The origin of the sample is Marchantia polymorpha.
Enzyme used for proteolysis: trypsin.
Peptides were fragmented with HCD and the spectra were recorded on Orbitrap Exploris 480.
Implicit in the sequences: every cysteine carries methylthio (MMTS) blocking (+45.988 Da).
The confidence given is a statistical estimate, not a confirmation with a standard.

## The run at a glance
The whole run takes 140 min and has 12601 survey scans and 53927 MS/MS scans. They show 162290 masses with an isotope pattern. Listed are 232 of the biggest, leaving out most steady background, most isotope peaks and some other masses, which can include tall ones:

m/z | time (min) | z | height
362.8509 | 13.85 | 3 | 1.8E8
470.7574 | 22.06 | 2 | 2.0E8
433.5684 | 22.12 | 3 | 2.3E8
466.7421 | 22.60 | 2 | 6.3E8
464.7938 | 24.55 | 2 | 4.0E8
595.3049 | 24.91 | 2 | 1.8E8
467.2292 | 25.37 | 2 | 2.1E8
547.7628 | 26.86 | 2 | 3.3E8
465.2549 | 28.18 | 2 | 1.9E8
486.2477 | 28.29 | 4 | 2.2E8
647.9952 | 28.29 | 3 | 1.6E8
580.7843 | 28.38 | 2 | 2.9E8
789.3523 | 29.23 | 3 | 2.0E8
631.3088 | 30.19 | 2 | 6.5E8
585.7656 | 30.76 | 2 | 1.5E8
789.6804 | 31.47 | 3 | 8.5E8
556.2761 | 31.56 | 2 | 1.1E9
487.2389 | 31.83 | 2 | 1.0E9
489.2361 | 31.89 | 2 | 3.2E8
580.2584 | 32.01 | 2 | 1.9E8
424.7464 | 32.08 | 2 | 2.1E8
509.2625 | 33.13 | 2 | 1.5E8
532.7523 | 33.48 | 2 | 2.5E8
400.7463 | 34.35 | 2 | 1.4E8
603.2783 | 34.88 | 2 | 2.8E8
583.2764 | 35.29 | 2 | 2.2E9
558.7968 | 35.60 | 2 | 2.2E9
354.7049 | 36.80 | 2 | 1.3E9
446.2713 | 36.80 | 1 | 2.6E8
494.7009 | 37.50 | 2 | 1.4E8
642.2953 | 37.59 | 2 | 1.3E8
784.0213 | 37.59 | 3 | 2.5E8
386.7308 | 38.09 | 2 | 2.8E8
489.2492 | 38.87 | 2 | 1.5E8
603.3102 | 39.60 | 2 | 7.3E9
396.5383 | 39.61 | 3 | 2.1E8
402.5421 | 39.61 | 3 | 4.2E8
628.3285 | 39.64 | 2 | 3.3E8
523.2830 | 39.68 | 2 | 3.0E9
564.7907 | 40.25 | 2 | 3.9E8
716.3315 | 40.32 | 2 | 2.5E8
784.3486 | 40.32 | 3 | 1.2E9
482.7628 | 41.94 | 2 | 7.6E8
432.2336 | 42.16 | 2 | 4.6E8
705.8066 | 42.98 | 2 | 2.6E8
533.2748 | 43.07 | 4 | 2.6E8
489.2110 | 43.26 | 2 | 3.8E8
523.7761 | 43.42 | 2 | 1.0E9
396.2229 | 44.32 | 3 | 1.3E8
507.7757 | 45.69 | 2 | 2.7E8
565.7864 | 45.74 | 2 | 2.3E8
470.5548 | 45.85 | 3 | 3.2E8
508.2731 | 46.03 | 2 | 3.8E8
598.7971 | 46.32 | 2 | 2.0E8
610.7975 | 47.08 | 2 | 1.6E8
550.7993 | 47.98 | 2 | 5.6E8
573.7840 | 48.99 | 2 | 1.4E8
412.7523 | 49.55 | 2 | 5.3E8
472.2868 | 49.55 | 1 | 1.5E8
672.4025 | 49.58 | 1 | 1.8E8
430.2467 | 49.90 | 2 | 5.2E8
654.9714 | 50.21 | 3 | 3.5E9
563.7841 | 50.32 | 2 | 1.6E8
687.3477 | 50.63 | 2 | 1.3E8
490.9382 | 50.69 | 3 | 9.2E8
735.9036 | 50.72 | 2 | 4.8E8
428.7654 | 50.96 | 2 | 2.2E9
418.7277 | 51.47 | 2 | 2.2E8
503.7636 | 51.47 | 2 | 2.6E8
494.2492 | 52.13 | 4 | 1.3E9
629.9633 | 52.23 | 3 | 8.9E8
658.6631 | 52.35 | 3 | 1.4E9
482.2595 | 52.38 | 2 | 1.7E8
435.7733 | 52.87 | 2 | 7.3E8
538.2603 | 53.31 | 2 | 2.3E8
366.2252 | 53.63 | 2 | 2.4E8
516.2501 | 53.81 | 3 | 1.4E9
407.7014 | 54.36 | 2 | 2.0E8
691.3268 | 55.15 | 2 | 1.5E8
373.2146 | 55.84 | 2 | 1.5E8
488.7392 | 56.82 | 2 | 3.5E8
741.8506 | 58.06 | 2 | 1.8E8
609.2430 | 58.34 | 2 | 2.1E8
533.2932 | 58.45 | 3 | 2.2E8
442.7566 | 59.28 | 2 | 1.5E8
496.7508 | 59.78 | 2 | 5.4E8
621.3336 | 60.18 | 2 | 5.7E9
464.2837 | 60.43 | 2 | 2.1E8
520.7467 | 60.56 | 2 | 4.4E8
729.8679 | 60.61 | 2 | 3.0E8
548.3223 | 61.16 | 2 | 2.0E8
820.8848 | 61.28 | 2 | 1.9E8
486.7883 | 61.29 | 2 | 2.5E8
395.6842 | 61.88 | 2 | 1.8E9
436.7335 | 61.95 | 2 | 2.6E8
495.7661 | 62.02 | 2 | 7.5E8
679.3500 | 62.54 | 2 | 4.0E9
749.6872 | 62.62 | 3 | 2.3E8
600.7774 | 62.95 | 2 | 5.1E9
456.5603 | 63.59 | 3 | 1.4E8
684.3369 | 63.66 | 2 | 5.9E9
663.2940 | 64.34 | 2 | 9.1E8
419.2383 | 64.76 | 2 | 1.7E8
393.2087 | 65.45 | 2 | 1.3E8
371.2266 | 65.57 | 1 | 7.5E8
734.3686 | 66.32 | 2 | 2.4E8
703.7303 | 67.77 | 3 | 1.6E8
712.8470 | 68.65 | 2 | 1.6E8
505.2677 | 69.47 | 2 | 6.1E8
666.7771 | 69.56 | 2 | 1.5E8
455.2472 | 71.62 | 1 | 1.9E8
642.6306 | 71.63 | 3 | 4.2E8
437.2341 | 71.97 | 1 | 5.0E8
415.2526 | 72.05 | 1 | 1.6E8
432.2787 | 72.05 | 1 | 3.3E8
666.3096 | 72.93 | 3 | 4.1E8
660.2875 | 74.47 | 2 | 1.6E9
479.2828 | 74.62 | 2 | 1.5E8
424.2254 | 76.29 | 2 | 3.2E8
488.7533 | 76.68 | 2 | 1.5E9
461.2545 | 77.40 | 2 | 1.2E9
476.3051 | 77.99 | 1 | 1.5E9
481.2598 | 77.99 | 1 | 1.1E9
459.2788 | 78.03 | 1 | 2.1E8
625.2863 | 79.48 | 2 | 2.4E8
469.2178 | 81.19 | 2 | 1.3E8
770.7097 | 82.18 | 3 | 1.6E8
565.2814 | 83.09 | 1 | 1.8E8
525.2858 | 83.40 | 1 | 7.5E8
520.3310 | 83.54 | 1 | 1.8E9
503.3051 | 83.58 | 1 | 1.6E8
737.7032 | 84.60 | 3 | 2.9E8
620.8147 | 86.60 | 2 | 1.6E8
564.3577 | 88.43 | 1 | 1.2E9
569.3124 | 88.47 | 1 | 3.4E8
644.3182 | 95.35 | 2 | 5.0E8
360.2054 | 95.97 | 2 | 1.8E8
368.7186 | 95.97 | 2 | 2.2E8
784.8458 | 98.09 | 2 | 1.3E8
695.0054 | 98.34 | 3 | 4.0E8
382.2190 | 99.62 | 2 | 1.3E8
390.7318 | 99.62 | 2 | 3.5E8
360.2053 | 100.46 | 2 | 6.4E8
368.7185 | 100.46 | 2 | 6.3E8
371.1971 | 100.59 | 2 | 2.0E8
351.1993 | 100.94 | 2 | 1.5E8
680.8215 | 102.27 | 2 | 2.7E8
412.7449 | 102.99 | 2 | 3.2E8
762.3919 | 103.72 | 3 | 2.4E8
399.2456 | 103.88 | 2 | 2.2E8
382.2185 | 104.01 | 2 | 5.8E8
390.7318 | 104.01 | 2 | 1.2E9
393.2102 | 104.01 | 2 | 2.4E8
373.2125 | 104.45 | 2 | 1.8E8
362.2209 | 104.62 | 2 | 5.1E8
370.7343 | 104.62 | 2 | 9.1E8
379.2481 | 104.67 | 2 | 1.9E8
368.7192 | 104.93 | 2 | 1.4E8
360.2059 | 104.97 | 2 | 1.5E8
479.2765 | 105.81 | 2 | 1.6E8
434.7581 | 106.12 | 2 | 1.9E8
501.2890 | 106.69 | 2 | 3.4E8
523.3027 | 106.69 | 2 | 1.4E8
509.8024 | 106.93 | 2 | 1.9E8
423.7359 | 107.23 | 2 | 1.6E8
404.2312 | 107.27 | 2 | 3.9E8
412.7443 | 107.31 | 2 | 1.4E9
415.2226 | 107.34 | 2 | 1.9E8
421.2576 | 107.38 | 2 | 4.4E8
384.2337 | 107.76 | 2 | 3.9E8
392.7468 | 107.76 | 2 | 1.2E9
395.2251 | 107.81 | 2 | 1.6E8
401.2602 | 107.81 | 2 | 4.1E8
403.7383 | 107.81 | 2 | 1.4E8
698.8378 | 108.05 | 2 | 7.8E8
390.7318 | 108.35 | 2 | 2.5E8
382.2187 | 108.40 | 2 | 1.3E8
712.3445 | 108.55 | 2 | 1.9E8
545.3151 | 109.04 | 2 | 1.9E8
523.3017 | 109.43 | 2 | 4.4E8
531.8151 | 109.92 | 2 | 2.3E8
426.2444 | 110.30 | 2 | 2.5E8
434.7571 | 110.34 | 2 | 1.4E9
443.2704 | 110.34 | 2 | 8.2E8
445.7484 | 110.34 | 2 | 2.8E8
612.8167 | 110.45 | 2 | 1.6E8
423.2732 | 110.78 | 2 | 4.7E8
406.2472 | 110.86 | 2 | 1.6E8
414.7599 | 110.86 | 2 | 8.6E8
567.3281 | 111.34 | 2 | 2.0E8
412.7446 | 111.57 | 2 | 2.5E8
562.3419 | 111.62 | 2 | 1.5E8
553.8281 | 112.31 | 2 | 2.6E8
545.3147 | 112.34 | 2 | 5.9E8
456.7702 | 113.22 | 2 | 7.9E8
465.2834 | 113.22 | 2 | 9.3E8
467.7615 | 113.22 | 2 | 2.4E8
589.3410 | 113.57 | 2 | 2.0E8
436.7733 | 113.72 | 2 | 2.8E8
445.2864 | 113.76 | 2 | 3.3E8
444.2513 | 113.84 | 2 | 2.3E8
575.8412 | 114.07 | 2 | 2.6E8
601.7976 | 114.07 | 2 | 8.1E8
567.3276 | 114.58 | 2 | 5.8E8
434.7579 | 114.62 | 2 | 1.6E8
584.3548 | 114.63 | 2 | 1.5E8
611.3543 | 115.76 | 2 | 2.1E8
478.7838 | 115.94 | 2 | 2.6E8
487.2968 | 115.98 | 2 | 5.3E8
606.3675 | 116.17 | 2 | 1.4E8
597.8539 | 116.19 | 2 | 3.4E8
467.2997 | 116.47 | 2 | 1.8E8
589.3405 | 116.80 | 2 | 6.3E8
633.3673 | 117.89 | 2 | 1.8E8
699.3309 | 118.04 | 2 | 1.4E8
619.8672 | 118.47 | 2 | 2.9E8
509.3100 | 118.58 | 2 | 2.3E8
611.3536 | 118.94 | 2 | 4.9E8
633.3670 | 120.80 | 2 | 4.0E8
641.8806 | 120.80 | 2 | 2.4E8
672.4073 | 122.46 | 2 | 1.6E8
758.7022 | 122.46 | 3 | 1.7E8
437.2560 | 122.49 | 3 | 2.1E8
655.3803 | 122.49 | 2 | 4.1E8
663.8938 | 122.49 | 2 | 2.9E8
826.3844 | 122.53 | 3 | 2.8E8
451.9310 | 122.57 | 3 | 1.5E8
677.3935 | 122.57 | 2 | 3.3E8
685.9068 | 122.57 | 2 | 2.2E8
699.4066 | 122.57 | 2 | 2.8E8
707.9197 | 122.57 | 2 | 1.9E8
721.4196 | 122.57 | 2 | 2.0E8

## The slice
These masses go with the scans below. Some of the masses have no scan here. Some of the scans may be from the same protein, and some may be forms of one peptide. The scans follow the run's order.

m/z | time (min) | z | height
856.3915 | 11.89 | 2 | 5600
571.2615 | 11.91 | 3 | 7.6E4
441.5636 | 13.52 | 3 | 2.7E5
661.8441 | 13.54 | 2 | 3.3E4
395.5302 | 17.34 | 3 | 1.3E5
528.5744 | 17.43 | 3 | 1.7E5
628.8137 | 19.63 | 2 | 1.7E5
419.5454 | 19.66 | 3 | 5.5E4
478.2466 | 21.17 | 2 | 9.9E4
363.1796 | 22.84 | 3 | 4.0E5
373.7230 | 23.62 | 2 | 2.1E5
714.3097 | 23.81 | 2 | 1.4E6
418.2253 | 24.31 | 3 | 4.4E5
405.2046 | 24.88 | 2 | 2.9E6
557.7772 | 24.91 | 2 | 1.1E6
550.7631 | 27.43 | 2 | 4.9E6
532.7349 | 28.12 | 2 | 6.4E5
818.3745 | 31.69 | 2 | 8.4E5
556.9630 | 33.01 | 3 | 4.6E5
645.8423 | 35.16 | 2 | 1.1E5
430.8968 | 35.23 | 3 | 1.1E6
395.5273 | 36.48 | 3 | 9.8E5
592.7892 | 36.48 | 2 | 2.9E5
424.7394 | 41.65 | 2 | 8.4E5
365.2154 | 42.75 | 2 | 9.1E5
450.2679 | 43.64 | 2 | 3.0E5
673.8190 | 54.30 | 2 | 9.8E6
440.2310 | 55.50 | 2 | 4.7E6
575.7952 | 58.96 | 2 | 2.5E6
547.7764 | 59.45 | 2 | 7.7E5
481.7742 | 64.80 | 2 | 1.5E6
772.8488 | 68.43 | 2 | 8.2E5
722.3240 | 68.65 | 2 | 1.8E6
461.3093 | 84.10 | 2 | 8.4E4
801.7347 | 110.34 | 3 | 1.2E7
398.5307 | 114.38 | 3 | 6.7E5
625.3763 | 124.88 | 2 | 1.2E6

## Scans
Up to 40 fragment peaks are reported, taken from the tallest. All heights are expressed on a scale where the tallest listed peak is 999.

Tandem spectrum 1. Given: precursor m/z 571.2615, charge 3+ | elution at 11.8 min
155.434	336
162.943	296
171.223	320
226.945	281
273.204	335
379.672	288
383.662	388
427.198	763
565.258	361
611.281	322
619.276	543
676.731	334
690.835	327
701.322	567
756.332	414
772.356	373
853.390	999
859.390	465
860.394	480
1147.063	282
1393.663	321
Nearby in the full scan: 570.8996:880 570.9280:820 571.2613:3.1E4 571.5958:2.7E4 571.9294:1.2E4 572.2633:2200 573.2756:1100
Annotation:
427.198: y7 2+
565.258: precursor-H2O 3+
619.276: y5
701.322: b6
756.332: y6
772.356: b7
853.390: y7
859.390: b8
860.394: b8 isotope
Top candidate: RVDSNEASPHNSNER
Conf.: fairly confident
Source protein: non-specific serine/threonine protein kinase (MARPO_0079s0050, A0A2R6WL05)

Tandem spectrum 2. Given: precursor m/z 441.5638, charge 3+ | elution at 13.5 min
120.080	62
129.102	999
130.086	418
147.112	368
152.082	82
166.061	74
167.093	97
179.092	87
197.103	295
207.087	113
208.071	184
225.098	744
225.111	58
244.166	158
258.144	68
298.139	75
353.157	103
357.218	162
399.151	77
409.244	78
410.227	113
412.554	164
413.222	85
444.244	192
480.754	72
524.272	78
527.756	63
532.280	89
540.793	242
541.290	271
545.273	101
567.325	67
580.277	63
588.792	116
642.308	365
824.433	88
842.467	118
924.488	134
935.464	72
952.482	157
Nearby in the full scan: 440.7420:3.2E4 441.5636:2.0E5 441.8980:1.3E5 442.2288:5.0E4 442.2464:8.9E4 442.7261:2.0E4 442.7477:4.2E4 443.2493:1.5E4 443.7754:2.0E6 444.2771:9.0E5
Annotation:
129.102: y1-H2O
130.086: y1-NH3
147.112: y1
197.103: a2
207.087: b2-H2O
225.098: b2
258.144: y2-H2O
298.139: internal PAE
353.157: b3
357.218: y6 2+
412.554: y10 3+
413.222: y7-NH3 2+
444.244: y4
524.272: b9 2+
540.793: y9-H2O 2+
541.290: y9-NH3 2+
580.277: b10-NH3 2+
588.792: b10 2+
842.467: y7
Top candidate: SHQQELRPAEK
Conf.: confident
Source protein: Structural maintenance of chromosomes protein (Mp_1g29090, A0AAF6AVF5)

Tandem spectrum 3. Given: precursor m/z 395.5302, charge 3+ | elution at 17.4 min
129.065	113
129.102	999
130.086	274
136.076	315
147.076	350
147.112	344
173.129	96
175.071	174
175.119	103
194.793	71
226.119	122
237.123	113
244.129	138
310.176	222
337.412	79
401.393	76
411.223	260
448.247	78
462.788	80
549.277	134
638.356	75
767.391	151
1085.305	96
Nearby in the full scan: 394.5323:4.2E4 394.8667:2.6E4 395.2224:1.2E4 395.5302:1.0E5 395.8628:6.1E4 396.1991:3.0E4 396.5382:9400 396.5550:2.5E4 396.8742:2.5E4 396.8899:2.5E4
Annotation:
129.102: y1-H2O
130.086: y1-NH3
136.076: imm Y
147.076: a2
147.112: y1
175.071: b2
244.129: internal DK
310.176: y2
411.223: y3
448.247: y7 2+
549.277: y9 2+
638.356: y5
767.391: y6
Top candidate: SSDKEQVTYK
Conf.: confident
Source protein: Auxin transport protein BIG (AXG93_4324s1370, A0A176VZX8)

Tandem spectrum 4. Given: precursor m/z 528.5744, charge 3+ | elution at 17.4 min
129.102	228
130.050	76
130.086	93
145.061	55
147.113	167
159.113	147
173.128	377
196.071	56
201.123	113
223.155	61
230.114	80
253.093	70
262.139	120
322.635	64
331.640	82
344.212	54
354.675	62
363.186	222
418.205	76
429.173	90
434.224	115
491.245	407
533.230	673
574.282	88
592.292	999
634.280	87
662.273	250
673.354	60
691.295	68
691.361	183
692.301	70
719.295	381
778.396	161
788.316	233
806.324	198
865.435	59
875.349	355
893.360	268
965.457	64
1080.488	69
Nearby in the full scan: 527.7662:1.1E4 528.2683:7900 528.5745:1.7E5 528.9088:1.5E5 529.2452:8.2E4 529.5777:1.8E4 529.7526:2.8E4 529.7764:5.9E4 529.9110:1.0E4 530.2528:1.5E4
Annotation:
129.102: y1-H2O
130.086: y1-NH3
145.061: internal GS
147.113: y1
173.128: internal VT-CO
201.123: internal VT
230.114: internal TGA
262.139: y2
322.635: b6-H2O 2+
331.640: b6 2+
363.186: y3
418.205: b4
434.224: y4
491.245: y5
533.230: b5
574.282: y6-H2O
592.292: y6
634.280: a6
662.273: b6
673.354: y7-H2O
691.295: a7
691.361: y7
719.295: b7
778.396: y8
788.316: b8-H2O
806.324: b8
875.349: b9-H2O
893.360: b9
Top candidate: RSSSDEGSSVTGATDK
Conf.: confident
Source protein: Auxin transport protein BIG (AXG93_4324s1370, A0A176VZX8)

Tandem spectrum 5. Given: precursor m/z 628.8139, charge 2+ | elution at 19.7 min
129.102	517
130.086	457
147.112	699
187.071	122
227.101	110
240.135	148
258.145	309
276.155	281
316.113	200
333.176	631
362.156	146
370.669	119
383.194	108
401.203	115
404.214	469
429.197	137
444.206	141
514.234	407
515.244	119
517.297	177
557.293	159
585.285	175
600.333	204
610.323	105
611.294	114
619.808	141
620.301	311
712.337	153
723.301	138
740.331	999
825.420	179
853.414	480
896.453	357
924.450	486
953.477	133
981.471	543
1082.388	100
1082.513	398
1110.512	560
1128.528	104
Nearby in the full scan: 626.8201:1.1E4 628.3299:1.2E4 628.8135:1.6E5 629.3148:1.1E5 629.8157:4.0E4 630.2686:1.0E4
Annotation:
129.102: y1-H2O
130.086: y1-NH3
147.112: y1
187.071: internal GE
227.101: internal PE
258.145: y2-H2O
276.155: y2
333.176: y3
362.156: b6-NH3 2+
370.669: b6 2+
404.214: y4
514.234: b4
517.297: y5
611.294: b5
619.808: precursor-H2O 2+
620.301: precursor-NH3 2+
712.337: a6
723.301: b6-NH3
740.331: b6
825.420: a7
853.414: b7
896.453: a8
924.450: b8
953.477: a9
981.471: b9
1082.513: y10-H2O
1110.512: b10
Top candidate: RENNPELAGEK
Conf.: confident
Source protein: Eukaryotic translation initiation factor 2 subunit beta (AXG93_1024s1010, A0A176VPK6)

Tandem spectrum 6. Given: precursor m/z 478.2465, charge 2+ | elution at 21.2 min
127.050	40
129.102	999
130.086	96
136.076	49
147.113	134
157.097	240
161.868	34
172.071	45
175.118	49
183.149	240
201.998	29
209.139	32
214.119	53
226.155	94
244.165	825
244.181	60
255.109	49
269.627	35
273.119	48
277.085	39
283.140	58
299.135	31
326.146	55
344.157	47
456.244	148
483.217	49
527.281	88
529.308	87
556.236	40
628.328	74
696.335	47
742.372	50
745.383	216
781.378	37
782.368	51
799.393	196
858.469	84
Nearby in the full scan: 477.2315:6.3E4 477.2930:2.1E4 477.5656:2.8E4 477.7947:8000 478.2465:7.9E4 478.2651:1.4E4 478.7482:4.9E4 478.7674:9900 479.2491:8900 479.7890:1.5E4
Annotation:
129.102: a2
130.086: y1-NH3
147.113: y1
157.097: b2
172.071: internal GN
214.119: b3
226.155: y2-H2O
244.165: y2
255.109: internal GNT-H2O
273.119: internal GNT
344.157: internal GNTA
456.244: y4
483.217: b6-NH3
527.281: y5
628.328: y6
742.372: y7
781.378: y8-H2O
782.368: y8-NH3
799.393: y8
Top candidate: GVGNTAPDPK
Conf.: confident
Source protein: Poly [ADP-ribose] polymerase (AXG93_613s1160, A0A176VKJ3)

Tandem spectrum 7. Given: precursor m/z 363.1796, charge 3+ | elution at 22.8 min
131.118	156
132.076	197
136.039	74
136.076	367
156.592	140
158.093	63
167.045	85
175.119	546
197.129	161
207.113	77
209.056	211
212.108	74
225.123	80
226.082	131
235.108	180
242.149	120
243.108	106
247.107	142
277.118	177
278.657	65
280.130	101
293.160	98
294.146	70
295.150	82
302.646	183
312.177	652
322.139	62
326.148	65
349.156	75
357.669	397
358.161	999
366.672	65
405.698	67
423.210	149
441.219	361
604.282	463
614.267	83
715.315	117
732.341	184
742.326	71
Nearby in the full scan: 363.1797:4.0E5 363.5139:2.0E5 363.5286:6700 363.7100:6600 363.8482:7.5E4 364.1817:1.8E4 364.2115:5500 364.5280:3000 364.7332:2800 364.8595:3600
Annotation:
136.076: imm Y
156.592: y2 2+
158.093: y1-NH3
175.119: y1
212.108: y3-H2O 2+
226.082: b2-NH3
242.149: internal QL
243.108: b2
295.150: y2-NH3
302.646: y4 2+
312.177: y2
357.669: y5-H2O 2+
358.161: y5-NH3 2+
366.672: y5 2+
423.210: y3-H2O
441.219: y3
604.282: y4
715.315: y5-NH3
732.341: y5
Top candidate: NQLQYEHR
Conf.: confident
Source protein: Structural maintenance of chromosomes protein (Mp_1g29090, A0AAF6AVF5)

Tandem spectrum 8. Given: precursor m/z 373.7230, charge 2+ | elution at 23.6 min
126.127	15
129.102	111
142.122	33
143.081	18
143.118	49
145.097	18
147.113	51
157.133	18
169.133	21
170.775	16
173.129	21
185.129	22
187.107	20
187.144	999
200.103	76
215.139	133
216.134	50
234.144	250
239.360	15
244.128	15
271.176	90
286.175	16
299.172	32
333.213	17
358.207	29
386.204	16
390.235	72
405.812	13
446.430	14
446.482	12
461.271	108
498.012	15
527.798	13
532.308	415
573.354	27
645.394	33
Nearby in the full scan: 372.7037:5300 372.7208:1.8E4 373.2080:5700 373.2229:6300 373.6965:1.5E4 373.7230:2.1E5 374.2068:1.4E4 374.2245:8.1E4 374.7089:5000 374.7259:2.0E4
Annotation:
129.102: y1-H2O
143.081: internal AA
147.113: y1
157.133: internal LA-CO
185.129: internal LA
187.107: y4-NH3 2+
187.144: a2
200.103: internal AAG
215.139: b2
216.134: y2-H2O
234.144: y2
244.128: internal GVS
286.175: b3
299.172: internal AAGV
333.213: y3
390.235: y4
461.271: y5
532.308: y6
645.394: y7
Top candidate: TLAAGVSK
Conf.: confident
Source protein: Aspartate aminotransferase (Mp_1g17920, A0AAF6ARD4)

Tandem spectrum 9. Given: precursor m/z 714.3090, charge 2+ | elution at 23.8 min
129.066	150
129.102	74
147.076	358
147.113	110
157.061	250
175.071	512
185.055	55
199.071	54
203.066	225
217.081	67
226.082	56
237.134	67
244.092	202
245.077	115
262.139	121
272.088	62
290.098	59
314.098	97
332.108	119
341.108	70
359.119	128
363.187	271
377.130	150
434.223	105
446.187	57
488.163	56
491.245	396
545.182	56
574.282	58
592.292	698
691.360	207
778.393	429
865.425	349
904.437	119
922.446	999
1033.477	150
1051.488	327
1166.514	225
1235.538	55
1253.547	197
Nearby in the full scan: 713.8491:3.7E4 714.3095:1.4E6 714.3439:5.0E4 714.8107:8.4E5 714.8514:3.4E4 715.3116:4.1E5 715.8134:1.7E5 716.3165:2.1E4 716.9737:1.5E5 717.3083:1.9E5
Compared with scan 4, the neutral mass is about 156.10 Da lighter. Shared peaks include scan 4's y1, y2, y3, y4, y5, y6, y7 and y8. Moved by the same mass: that scan's b5 to 377.130 (b4 here).
Annotation:
129.066: internal GA
129.102: y1-H2O
147.076: a2
147.113: y1
157.061: b2-H2O
175.071: b2
185.055: internal SD-H2O
199.071: internal TD-H2O
203.066: internal SD
217.081: internal TD
244.092: b3-H2O
245.077: internal DE
262.139: y2
272.088: internal SSD-H2O
290.098: internal SSD
314.098: internal SDE-H2O
332.108: internal SDE
359.119: b4-H2O
363.187: y3
377.130: b4
434.223: y4
488.163: b5-H2O
491.245: y5
545.182: b6-H2O
574.282: y6-H2O
592.292: y6
691.360: y7
778.393: y8
865.425: y9
904.437: y10-H2O
922.446: y10
1033.477: y11-H2O
1051.488: y11
1166.514: y12
1235.538: y13-H2O
1253.547: y13
Top candidate: SSSDEGSSVTGATDK
Conf.: confident
Source protein: Auxin transport protein BIG (AXG93_4324s1370, A0A176VZX8)

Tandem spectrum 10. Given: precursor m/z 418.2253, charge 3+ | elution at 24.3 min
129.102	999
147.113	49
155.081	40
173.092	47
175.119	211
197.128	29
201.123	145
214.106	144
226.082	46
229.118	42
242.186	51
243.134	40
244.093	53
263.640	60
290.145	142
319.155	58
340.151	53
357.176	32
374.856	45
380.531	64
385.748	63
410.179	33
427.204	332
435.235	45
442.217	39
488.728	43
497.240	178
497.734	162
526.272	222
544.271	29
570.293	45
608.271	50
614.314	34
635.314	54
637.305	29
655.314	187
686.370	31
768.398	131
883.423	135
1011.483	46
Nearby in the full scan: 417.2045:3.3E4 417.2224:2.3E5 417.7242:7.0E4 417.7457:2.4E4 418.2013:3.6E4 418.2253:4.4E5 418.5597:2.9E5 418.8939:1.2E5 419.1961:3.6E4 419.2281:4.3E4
Annotation:
175.119: y1
201.123: internal DL-CO
214.106: y3 2+
229.118: internal DL
242.186: b2
243.134: internal LE
244.093: internal QD
263.640: y4 2+
290.145: y2
319.155: y5-H2O 2+
357.176: internal QDL
380.531: y9 3+
410.179: y3-NH3
427.204: y3
442.217: y7 2+
497.240: y8-H2O 2+
497.734: y8-NH3 2+
526.272: y4
570.293: y9 2+
637.305: y5-H2O
655.314: y5
768.398: y6
883.423: y7
1011.483: y8
Top candidate: LKQDLEVHDR
Conf.: confident
Source protein: Structural maintenance of chromosomes protein (Mp_1g29090, A0AAF6AVF5)

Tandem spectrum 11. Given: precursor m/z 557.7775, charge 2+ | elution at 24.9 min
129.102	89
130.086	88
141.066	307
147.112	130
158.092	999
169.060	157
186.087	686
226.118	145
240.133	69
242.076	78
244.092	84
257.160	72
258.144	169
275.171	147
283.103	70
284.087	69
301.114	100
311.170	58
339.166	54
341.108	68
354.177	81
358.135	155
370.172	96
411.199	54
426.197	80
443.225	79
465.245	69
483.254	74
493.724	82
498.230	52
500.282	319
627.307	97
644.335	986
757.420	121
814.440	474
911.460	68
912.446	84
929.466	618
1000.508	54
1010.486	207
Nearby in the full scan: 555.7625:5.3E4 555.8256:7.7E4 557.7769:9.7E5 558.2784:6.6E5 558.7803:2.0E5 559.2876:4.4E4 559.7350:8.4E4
Annotation:
129.102: y1-H2O
130.086: y1-NH3
147.112: y1
158.092: a2
169.060: b2-NH3
186.087: b2
226.118: internal PQ
244.092: internal ADG
257.160: y2-H2O
258.144: y2-NH3
275.171: y2
283.103: b3-H2O
284.087: b3-NH3
301.114: b3
341.108: b4-NH3
354.177: internal PQQ
358.135: b4
370.172: internal SGPQ
411.199: internal GPQQ
483.254: y4-NH3
500.282: y4
627.307: y6-NH3
644.335: y6
757.420: y7
814.440: y8
911.460: y9-H2O
912.446: y9-NH3
929.466: y9
1000.508: y10
Top candidate: NADGLSGPQQK
Conf.: confident
Source protein: non-specific serine/threonine protein kinase (MARPO_0079s0050, A0A2R6WL05)

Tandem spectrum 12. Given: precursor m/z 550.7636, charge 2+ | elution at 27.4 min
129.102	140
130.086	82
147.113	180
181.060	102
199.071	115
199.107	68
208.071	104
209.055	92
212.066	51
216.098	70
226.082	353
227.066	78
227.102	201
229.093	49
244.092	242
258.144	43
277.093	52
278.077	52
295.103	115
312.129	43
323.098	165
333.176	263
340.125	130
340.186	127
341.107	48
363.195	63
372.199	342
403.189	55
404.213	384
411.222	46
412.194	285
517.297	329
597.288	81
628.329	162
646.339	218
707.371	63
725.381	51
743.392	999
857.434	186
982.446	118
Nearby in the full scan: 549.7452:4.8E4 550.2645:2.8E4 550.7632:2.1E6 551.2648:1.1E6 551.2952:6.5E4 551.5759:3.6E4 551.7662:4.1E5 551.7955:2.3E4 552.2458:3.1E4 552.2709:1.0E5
Relative to scan 5, this peptide measures about 156.10 Da lighter. The peaks in common include scan 5's y1, y3, y4 and y5.
Annotation:
129.102: y1-H2O
130.086: y1-NH3
147.113: y1
199.107: internal PE-CO
216.098: a2
226.082: b2-H2O
227.066: b2-NH3
227.102: internal PE
229.093: internal NN
244.092: b2
258.144: y2-H2O
333.176: y3
340.125: b3-H2O
340.186: internal PEL
341.107: b3-NH3
363.195: y7-H2O 2+
372.199: y7 2+
404.213: y4
411.222: internal PELA
517.297: y5
597.288: internal PELAGE
628.329: y6-H2O
646.339: y6
725.381: y7-H2O
743.392: y7
857.434: y8
Top candidate: ENNPELAGEK
Conf.: confident
Source protein: Eukaryotic translation initiation factor 2 subunit beta (AXG93_1024s1010, A0A176VPK6)

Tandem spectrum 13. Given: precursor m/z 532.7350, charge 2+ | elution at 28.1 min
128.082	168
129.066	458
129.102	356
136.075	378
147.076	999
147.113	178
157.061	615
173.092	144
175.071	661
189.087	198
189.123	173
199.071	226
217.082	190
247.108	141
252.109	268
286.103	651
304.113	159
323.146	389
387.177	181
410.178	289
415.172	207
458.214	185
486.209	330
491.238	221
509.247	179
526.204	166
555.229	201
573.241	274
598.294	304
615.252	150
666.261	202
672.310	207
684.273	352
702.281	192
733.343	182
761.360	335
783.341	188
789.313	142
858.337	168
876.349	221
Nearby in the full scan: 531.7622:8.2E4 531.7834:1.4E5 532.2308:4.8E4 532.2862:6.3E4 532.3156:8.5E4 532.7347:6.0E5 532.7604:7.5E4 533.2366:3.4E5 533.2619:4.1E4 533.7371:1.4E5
Annotation: no assignments
Top candidate: no reliable match

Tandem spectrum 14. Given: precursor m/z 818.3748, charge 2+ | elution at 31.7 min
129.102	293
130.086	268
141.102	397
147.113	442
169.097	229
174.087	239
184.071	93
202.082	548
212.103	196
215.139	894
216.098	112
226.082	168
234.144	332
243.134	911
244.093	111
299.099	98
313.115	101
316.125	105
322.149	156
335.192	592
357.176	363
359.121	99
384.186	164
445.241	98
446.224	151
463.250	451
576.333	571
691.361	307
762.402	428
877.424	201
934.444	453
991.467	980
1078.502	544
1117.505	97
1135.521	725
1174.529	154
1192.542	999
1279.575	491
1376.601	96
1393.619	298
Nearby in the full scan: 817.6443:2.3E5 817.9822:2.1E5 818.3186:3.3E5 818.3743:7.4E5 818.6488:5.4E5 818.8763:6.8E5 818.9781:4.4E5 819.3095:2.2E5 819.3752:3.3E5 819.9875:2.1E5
Annotation:
129.102: y1-H2O
130.086: y1-NH3
147.113: y1
174.087: internal NS-CO
184.071: internal NS-H2O
202.082: internal NS
215.139: a2
216.098: internal EN-CO
226.082: internal EN-H2O
234.144: y2
243.134: b2
244.093: internal EN
316.125: internal NSGG
335.192: y3
357.176: b3
359.121: internal GDAD
445.241: y4-H2O
446.224: y4-NH3
463.250: y4
576.333: y5
691.361: y6
762.402: y7
877.424: y8
934.444: y9
991.467: y10
1078.502: y11
1117.505: y12-H2O
1135.521: y12
1174.529: y13-H2O
1192.542: y13
1279.575: y14
1376.601: y15-NH3
1393.619: y15
Top candidate: LENSGGSGGDADLQTSK
Conf.: confident
Source protein: non-specific serine/threonine protein kinase (MARPO_0079s0050, A0A2R6WL05)

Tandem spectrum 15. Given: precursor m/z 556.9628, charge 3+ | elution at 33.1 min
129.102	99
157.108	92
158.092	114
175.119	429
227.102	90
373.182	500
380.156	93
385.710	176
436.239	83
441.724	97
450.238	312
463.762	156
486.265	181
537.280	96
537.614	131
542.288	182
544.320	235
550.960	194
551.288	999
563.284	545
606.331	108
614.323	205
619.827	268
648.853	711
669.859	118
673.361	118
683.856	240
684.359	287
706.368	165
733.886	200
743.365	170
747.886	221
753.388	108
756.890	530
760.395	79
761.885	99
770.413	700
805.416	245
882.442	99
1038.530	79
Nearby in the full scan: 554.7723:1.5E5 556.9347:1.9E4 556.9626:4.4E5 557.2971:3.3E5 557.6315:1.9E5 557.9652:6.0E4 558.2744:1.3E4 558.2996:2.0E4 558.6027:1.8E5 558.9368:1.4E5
Annotation:
157.108: y1-H2O
158.092: y1-NH3
175.119: y1
227.102: internal PE
373.182: b3
385.710: y6 2+
441.724: b7-NH3 2+
450.238: b7 2+
463.762: y7 2+
486.265: b4
544.320: y4
550.960: precursor-H2O 3+
551.288: precursor-NH3 3+
563.284: b9 2+
614.323: b5
619.827: b10 2+
648.853: y10 2+
673.361: y5
683.856: b11 2+
684.359: b11 2+ isotope
706.368: y11 2+
743.365: b6
747.886: b12 2+
753.388: y6-NH3
756.890: y12 2+
770.413: y6
882.442: b7-NH3
1038.530: y8-NH3
Top candidate: RTDLQERPELQQR
Conf.: confident
Source protein: Auxin transport protein BIG (AXG93_4324s1370, A0A176VZX8)

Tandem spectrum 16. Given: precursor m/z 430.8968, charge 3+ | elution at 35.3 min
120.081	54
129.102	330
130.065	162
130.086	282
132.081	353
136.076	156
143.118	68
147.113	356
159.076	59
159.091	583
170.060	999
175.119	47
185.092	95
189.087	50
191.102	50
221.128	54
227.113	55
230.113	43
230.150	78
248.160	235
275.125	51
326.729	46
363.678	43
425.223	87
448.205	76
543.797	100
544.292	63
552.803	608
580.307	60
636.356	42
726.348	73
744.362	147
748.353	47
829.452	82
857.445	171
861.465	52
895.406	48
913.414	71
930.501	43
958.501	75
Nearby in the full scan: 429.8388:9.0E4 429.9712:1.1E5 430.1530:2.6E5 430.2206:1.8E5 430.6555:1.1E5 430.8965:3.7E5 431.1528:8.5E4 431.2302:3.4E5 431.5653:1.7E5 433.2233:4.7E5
Annotation:
129.102: y1-H2O
130.086: y1-NH3
147.113: y1
159.091: imm W
189.087: internal ST
230.150: y2-H2O
248.160: y2
425.223: precursor-NH3 3+
543.797: y10-H2O 2+
544.292: y10-NH3 2+
552.803: y10 2+
636.356: y6
861.465: y8
913.414: b8-NH3
Top candidate: WSRPQSSTLTK
Conf.: fairly confident
Source protein: BRO1 domain-containing protein (Mp_3g15580, A0AAF6B155)

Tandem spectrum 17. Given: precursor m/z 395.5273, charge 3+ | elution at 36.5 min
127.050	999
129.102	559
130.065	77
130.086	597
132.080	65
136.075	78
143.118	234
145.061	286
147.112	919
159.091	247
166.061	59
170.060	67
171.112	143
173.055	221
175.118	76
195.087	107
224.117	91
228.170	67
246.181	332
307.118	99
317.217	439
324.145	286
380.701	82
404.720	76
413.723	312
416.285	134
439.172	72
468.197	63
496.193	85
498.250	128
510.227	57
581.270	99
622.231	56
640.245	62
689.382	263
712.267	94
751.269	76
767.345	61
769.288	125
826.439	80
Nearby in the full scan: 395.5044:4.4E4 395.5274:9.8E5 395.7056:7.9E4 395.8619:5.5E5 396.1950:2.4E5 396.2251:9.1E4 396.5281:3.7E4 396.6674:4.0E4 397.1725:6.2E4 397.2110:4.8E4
Annotation:
129.102: y1-H2O
130.086: y1-NH3
143.118: internal VA-CO
145.061: a2
147.112: y1
159.091: imm W
171.112: internal VA
173.055: b2
195.087: internal HG
228.170: y2-H2O
246.181: y2
317.217: y3
324.145: internal WH
404.720: y8-H2O 2+
413.723: y8 2+
416.285: y4
439.172: internal DWH
468.197: a4
496.193: b4
498.250: y9-NH3 2+
622.231: b6-H2O
640.245: b6
689.382: y7
769.288: b7
826.439: y8
Top candidate: GDWHGSEVAVK
Conf.: confident
Source protein: non-specific serine/threonine protein kinase (MARPO_0079s0050, A0A2R6WL05)

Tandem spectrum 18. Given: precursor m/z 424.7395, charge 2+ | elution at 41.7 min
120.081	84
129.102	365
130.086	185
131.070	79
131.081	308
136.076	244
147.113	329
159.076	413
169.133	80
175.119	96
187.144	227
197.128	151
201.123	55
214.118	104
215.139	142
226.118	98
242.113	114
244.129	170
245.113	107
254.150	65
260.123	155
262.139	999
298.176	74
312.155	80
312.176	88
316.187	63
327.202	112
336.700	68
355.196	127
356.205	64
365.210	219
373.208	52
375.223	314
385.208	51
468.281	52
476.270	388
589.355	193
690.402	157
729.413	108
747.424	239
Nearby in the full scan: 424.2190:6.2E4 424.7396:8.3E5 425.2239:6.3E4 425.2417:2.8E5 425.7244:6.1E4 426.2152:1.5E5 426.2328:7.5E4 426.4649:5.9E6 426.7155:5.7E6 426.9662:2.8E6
Annotation:
129.102: y1-H2O
130.086: y1-NH3
131.081: a2
147.113: y1
159.076: b2
242.113: b3-H2O
260.123: b3
298.176: internal TIT-H2O
316.187: internal TIT
336.700: y6-H2O 2+
355.196: b4-H2O
373.208: b4
375.223: y3
476.270: y4
589.355: y5
690.402: y6
Top candidate: ASTITDLK
Conf.: fairly confident
Other possibilities: ASTITLDK (doubtful)
The order of two neighbouring residues is in doubt.
Source protein: Auxin transport protein BIG (AXG93_4324s1370, A0A176VZX8)

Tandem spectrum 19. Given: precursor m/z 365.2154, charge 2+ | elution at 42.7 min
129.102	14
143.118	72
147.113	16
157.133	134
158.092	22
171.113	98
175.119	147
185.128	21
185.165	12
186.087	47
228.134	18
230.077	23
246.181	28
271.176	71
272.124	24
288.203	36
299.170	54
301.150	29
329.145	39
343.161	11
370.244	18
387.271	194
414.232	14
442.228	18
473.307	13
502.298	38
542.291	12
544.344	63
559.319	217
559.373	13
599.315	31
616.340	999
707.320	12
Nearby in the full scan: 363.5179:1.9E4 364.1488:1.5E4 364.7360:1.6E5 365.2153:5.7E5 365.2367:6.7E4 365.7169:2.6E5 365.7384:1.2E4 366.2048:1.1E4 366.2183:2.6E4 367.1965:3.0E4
Annotation:
143.118: a2
158.092: y1-NH3
171.113: b2
175.119: y1
228.134: b3
230.077: internal GGD
271.176: y2-NH3
272.124: internal GDV
288.203: y2
329.145: internal GGDV
343.161: b4
370.244: y3-NH3
387.271: y3
414.232: a5
442.228: b5
502.298: y4
542.291: y5-NH3
559.319: y5
599.315: y6-NH3
616.340: y6
Top candidate: LGGDVLR
Conf.: confident
Source protein: Auxin transport protein BIG (AXG93_4324s1370, A0A176VZX8)

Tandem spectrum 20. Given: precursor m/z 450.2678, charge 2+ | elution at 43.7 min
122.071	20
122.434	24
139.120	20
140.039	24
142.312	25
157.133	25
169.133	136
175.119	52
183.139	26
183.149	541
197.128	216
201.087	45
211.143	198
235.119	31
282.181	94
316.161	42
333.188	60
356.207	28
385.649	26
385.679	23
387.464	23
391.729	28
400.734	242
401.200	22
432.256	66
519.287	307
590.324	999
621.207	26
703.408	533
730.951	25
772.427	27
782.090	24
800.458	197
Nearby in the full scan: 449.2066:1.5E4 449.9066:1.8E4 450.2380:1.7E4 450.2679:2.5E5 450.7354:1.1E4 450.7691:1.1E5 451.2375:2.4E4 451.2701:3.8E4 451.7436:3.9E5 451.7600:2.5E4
Annotation:
169.133: a2
175.119: y1
183.149: internal PI-CO
197.128: b2
211.143: internal PI
282.181: internal PIA
316.161: y3-NH3
333.188: y3
391.729: y8-H2O 2+
400.734: y8 2+
432.256: y4
519.287: y5
590.324: y6
703.408: y7
800.458: y8
Top candidate: VPIASVTGR
Conf.: confident
Source protein: phosphoenolpyruvate carboxykinase (ATP) (AXG93_3556s1140, A0A176WIR7)

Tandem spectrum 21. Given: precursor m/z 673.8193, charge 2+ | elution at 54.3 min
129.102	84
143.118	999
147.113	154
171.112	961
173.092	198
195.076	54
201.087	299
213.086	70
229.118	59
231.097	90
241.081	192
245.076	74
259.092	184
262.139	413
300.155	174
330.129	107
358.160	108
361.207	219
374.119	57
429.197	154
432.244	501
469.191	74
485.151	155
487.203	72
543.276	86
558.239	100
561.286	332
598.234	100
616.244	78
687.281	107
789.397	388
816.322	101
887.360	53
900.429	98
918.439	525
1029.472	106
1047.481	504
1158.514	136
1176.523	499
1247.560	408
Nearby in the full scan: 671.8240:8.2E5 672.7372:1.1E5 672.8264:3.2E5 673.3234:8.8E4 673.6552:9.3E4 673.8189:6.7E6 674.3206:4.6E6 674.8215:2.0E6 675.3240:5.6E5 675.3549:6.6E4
Annotation:
129.102: y1-H2O
143.118: a2
147.113: y1
171.112: b2
173.092: internal AE-CO
201.087: internal AE
229.118: internal DL
231.097: internal EE-CO
241.081: internal EE-H2O
245.076: internal ED
259.092: internal EE
262.139: y2
300.155: b3
330.129: internal AEE
358.160: internal EDL
361.207: y3
374.119: internal EED
429.197: b4
432.244: y4
487.203: internal EEDL
543.276: y5-H2O
558.239: b5
561.286: y5
789.397: y7
900.429: y8-H2O
918.439: y8
1029.472: y9-H2O
1047.481: y9
1158.514: y10-H2O
1176.523: y10
1247.560: y11
Top candidate: VAEEEDLEAVDK
Conf.: confident
Source protein: Eukaryotic translation initiation factor 2 subunit beta (AXG93_1024s1010, A0A176VPK6)

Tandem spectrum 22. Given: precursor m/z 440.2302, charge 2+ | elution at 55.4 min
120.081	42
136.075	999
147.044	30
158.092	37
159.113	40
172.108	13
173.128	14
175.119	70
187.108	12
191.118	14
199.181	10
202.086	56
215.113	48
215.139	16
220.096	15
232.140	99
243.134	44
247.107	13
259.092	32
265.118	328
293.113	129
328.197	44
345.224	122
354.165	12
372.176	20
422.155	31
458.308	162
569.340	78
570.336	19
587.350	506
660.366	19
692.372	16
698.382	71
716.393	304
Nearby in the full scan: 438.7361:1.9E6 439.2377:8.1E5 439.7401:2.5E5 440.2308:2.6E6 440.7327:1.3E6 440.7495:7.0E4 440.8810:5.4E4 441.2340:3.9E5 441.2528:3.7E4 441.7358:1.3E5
Annotation:
136.075: imm Y
158.092: y1-NH3
175.119: y1
215.113: y2-NH3
215.139: internal EL-CO
232.140: y2
243.134: internal EL
259.092: internal EE
265.118: a2
293.113: b2
328.197: y3-NH3
345.224: y3
354.165: internal EEL-H2O
372.176: internal EEL
422.155: b3
458.308: y4
569.340: y5-H2O
587.350: y5
698.382: y6-H2O
716.393: y6
Top candidate: YEELLGR
Conf.: confident
Source protein: Eukaryotic translation initiation factor 2 subunit beta (AXG93_1024s1010, A0A176VPK6)

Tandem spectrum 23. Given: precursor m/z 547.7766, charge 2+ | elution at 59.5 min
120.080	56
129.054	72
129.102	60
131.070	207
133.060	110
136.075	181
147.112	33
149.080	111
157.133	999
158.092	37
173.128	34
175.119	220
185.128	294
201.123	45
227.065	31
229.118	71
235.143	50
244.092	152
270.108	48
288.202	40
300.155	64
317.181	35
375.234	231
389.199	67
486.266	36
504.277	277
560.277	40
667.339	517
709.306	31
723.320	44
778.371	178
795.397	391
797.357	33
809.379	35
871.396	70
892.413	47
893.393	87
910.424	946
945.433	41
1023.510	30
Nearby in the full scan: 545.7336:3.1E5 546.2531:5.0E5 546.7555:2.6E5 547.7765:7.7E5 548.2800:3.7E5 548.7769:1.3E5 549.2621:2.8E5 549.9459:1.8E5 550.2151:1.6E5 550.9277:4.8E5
Annotation:
136.075: imm Y
157.133: a2
158.092: y1-NH3
173.128: internal SL-CO
175.119: y1
185.128: b2
201.123: internal SL
229.118: internal LD
244.092: internal DQ
288.202: y2
300.155: b3
375.234: y3
389.199: y6-H2O 2+
486.266: y4-H2O
504.277: y4
667.339: y5
778.371: y6-NH3
795.397: y6
892.413: y7-H2O
893.393: y7-NH3
910.424: y7
1023.510: y8
Top candidate: ALDQYESLR
Conf.: confident
Source protein: Structural maintenance of chromosomes protein (Mp_1g29090, A0AAF6AVF5)

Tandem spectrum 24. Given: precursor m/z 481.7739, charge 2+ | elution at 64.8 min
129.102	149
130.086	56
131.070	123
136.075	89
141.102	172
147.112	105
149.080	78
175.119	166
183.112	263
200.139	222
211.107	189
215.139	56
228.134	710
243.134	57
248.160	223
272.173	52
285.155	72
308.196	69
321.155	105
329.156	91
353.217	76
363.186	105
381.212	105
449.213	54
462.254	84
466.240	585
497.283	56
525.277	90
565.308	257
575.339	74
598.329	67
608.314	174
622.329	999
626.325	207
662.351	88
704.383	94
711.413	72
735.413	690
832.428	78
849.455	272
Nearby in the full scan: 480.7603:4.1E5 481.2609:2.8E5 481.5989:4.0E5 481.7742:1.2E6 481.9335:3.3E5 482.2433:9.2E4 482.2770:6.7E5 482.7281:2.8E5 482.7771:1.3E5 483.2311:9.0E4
Annotation:
136.075: imm Y
175.119: y1
200.139: a2
211.107: b2-NH3
228.134: b2
285.155: internal NLG
321.155: y2-NH3
381.212: b4-NH3
449.213: y4-NH3
466.240: y4
565.308: y5
622.329: y6
735.413: y7
832.428: y8-NH3
849.455: y8
Top candidate: LNLGVGAYR
Conf.: confident
Source protein: Aspartate aminotransferase (Mp_1g17920, A0AAF6ARD4)
Probable co-eluting peptide: DGRPVTIELVDTK (3+, m/z 481.60): y1 147.112, y2 248.160, b3 329.156, y3 363.186, y4 462.254, b5 525.277, y5 575.339, b6 626.325, y6 704.383

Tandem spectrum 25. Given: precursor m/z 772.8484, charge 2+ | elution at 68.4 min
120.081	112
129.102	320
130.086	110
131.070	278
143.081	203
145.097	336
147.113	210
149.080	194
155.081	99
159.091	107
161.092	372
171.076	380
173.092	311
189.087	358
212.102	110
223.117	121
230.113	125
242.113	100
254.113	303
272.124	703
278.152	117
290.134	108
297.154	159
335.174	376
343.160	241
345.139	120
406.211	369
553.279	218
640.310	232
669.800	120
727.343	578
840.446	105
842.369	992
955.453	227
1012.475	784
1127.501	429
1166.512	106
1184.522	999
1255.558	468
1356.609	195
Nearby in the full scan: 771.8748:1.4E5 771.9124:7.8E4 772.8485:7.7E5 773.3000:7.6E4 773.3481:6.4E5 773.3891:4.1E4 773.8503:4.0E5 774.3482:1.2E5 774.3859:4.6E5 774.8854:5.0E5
Annotation:
120.081: imm F
129.102: y1-H2O
130.086: y1-NH3
145.097: internal TA-CO
147.113: y1
155.081: internal TA-H2O
161.092: a2
171.076: b2-H2O
173.092: internal TA
189.087: b2
212.102: internal TAG-H2O
230.113: internal TAG
272.124: b3-H2O
278.152: y2
290.134: b3
335.174: y3
343.160: b4-H2O
345.139: internal TAGD
406.211: y4
553.279: y5
640.310: y6
669.800: y14-H2O 2+
727.343: y7
842.369: y8
955.453: y9
1012.475: y10
1127.501: y11
1166.512: y12-H2O
1184.522: y12
1255.558: y13
1356.609: y14
Top candidate: TSTAGDGIDSSFAGMK
Conf.: confident
Source protein: Eukaryotic translation initiation factor 2 subunit beta (AXG93_1024s1010, A0A176VPK6)

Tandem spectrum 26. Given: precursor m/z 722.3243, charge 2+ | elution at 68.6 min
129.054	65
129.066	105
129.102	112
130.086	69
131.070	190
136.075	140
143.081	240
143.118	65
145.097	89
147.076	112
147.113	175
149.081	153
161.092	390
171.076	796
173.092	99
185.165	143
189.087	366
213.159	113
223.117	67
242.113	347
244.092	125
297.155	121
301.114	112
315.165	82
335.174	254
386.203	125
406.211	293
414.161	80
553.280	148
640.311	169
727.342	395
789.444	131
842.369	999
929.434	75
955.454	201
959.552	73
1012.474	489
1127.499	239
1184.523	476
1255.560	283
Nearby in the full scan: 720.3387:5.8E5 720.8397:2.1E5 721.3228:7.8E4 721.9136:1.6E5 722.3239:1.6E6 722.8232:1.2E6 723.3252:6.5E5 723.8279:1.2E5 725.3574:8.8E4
Against scan 25, the neutral mass is about 101.05 Da lighter. Recurring here: scan 25's y6, y7, y8, y9, y10, y11, y12 and y13. Shifted by that mass: that scan's b3 to 189.087 (b2 here).
Annotation:
129.066: internal AG
129.102: y1-H2O
130.086: y1-NH3
145.097: internal TA-CO
147.113: y1
161.092: a2
171.076: b2-H2O
173.092: internal TA
189.087: b2
242.113: b3-H2O
244.092: internal AGD
301.114: internal AGDG
335.174: y3
406.211: y4
414.161: b5-H2O
553.280: y5
640.311: y6
727.342: y7
842.369: y8
955.454: y9
1012.474: y10
1127.499: y11
1184.523: y12
1255.560: y13
Top candidate: STAGDGIDSSFAGMK
Conf.: confident
Source protein: Eukaryotic translation initiation factor 2 subunit beta (AXG93_1024s1010, A0A176VPK6)

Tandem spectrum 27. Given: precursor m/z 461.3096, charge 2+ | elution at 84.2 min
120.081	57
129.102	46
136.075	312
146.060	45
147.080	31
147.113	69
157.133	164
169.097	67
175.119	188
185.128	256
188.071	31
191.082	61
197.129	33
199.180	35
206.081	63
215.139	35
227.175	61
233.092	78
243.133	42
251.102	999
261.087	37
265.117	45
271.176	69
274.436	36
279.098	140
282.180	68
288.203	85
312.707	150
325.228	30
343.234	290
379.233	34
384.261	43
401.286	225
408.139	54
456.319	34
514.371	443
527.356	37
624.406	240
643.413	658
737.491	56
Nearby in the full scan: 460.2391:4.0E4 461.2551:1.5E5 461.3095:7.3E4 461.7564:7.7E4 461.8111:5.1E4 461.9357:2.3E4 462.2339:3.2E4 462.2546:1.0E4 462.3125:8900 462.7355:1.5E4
Annotation:
129.102: y1-H2O
147.113: y1
157.133: a2
185.128: b2
282.180: internal ALP
312.707: y6 2+
343.234: y3
379.233: internal PALP
456.319: y4
527.356: y5
624.406: y6
737.491: y7
Top candidate: LALPALPVK
Conf.: confident
Source protein: non-specific serine/threonine protein kinase (MARPO_0079s0050, A0A2R6WL05)

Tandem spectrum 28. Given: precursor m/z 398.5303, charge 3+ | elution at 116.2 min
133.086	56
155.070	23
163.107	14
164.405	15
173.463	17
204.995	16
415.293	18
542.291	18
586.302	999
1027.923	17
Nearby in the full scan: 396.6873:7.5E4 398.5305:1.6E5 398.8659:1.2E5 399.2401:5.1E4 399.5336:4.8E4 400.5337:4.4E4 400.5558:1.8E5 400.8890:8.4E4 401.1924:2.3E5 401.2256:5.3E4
Annotation: no assignments
Top candidate: unknown

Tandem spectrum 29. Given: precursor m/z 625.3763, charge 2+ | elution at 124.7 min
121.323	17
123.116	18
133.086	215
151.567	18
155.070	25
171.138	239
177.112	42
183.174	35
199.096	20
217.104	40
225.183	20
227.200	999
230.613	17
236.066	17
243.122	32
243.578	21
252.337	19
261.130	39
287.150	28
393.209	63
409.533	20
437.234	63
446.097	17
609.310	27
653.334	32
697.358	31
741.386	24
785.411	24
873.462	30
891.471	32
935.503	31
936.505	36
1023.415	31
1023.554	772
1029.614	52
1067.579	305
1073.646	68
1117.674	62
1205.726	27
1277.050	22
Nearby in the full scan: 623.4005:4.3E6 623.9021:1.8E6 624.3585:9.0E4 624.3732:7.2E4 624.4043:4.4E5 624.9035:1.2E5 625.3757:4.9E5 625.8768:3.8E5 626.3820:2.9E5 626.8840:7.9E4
Annotation: no assignments
Top candidate: no reliable match

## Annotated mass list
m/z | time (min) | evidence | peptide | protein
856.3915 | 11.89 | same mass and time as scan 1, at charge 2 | RVDSNEASPHNSNER | non-specific serine/threonine protein kinase (A0A2R6WL05)
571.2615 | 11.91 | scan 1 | RVDSNEASPHNSNER | non-specific serine/threonine protein kinase (A0A2R6WL05)
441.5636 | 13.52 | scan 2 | SHQQELRPAEK | Structural maintenance of chromosomes protein (A0AAF6AVF5)
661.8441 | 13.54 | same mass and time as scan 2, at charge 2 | SHQQELRPAEK | Structural maintenance of chromosomes protein (A0AAF6AVF5)
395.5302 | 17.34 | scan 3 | SSDKEQVTYK | Auxin transport protein BIG (A0A176VZX8)
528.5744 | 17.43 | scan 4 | RSSSDEGSSVTGATDK | Auxin transport protein BIG (A0A176VZX8)
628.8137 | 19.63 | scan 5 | RENNPELAGEK | Eukaryotic translation initiation factor 2 subunit beta (A0A176VPK6)
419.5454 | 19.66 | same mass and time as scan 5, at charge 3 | RENNPELAGEK | Eukaryotic translation initiation factor 2 subunit beta (A0A176VPK6)
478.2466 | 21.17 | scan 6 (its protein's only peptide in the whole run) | GVGNTAPDPK | Poly [ADP-ribose] polymerase (A0A176VKJ3) (rests on one peptide)
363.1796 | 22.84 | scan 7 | NQLQYEHR | Structural maintenance of chromosomes protein (A0AAF6AVF5)
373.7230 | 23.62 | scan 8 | TLAAGVSK | Aspartate aminotransferase (A0AAF6ARD4)
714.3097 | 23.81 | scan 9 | SSSDEGSSVTGATDK | Auxin transport protein BIG (A0A176VZX8)
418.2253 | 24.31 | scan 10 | LKQDLEVHDR | Structural maintenance of chromosomes protein (A0AAF6AVF5)
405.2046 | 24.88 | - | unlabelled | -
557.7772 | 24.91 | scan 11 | NADGLSGPQQK | non-specific serine/threonine protein kinase (A0A2R6WL05)
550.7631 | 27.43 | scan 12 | ENNPELAGEK | Eukaryotic translation initiation factor 2 subunit beta (A0A176VPK6)
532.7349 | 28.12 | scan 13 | unlabelled | -
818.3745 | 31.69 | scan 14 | LENSGGSGGDADLQTSK | non-specific serine/threonine protein kinase (A0A2R6WL05)
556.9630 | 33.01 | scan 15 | RTDLQERPELQQR | Auxin transport protein BIG (A0A176VZX8)
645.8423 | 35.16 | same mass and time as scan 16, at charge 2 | WSRPQSSTLTK | BRO1 domain-containing protein (A0AAF6B155)
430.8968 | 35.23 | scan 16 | WSRPQSSTLTK | BRO1 domain-containing protein (A0AAF6B155)
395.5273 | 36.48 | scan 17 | GDWHGSEVAVK | non-specific serine/threonine protein kinase (A0A2R6WL05)
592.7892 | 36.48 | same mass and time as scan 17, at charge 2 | GDWHGSEVAVK | non-specific serine/threonine protein kinase (A0A2R6WL05)
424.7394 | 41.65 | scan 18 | ASTITDLK | Auxin transport protein BIG (A0A176VZX8)
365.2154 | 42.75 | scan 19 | LGGDVLR | Auxin transport protein BIG (A0A176VZX8)
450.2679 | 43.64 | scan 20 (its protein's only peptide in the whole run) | VPIASVTGR | phosphoenolpyruvate carboxykinase (ATP) (A0A176WIR7) (rests on one peptide)
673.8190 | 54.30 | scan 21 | VAEEEDLEAVDK | Eukaryotic translation initiation factor 2 subunit beta (A0A176VPK6)
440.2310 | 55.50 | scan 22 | YEELLGR | Eukaryotic translation initiation factor 2 subunit beta (A0A176VPK6)
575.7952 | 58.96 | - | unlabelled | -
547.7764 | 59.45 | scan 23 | ALDQYESLR | Structural maintenance of chromosomes protein (A0AAF6AVF5)
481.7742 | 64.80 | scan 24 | LNLGVGAYR | Aspartate aminotransferase (A0AAF6ARD4)
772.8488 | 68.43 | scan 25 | TSTAGDGIDSSFAGMK | Eukaryotic translation initiation factor 2 subunit beta (A0A176VPK6)
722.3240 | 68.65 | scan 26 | STAGDGIDSSFAGMK | Eukaryotic translation initiation factor 2 subunit beta (A0A176VPK6)
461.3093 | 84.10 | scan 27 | LALPALPVK | non-specific serine/threonine protein kinase (A0A2R6WL05)
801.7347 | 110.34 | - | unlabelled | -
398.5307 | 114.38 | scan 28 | unlabelled | -
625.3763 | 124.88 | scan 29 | unlabelled | -

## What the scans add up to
- Scans 1, 11, 14, 17 and 27: 5 peptides of non-specific serine/threonine protein kinase (MARPO_0079s0050, A0A2R6WL05). These scans cover residues 108-124, 598-606, 745-759, 847-857 and 893-903 of its 1180 residues.
- Scans 2, 7, 10 and 23: 4 peptides of Structural maintenance of chromosomes protein (Mp_1g29090, A0AAF6AVF5). These scans cover residues 395-404, 823-830, 970-980 and 1007-1015 of its 1220 residues.
- Scans 3, 4, 9, 15, 18 and 19: 6 peptides of Auxin transport protein BIG (AXG93_4324s1370, A0A176VZX8). These scans cover residues 2243-2249, 3059-3076, 3249-3264 and 3927-3939 of its 5254 residues.
- Scans 5, 12, 21, 22, 25 and 26: 6 peptides of Eukaryotic translation initiation factor 2 subunit beta (AXG93_1024s1010, A0A176VPK6). These scans cover residues 38-49, 60-75, 133-139 and 145-155 of its 285 residues.
- Scans 8 and 24: 2 peptides of Aspartate aminotransferase (Mp_1g17920, A0AAF6ARD4). These scans cover residues 95-102 and 130-138 of its 503 residues.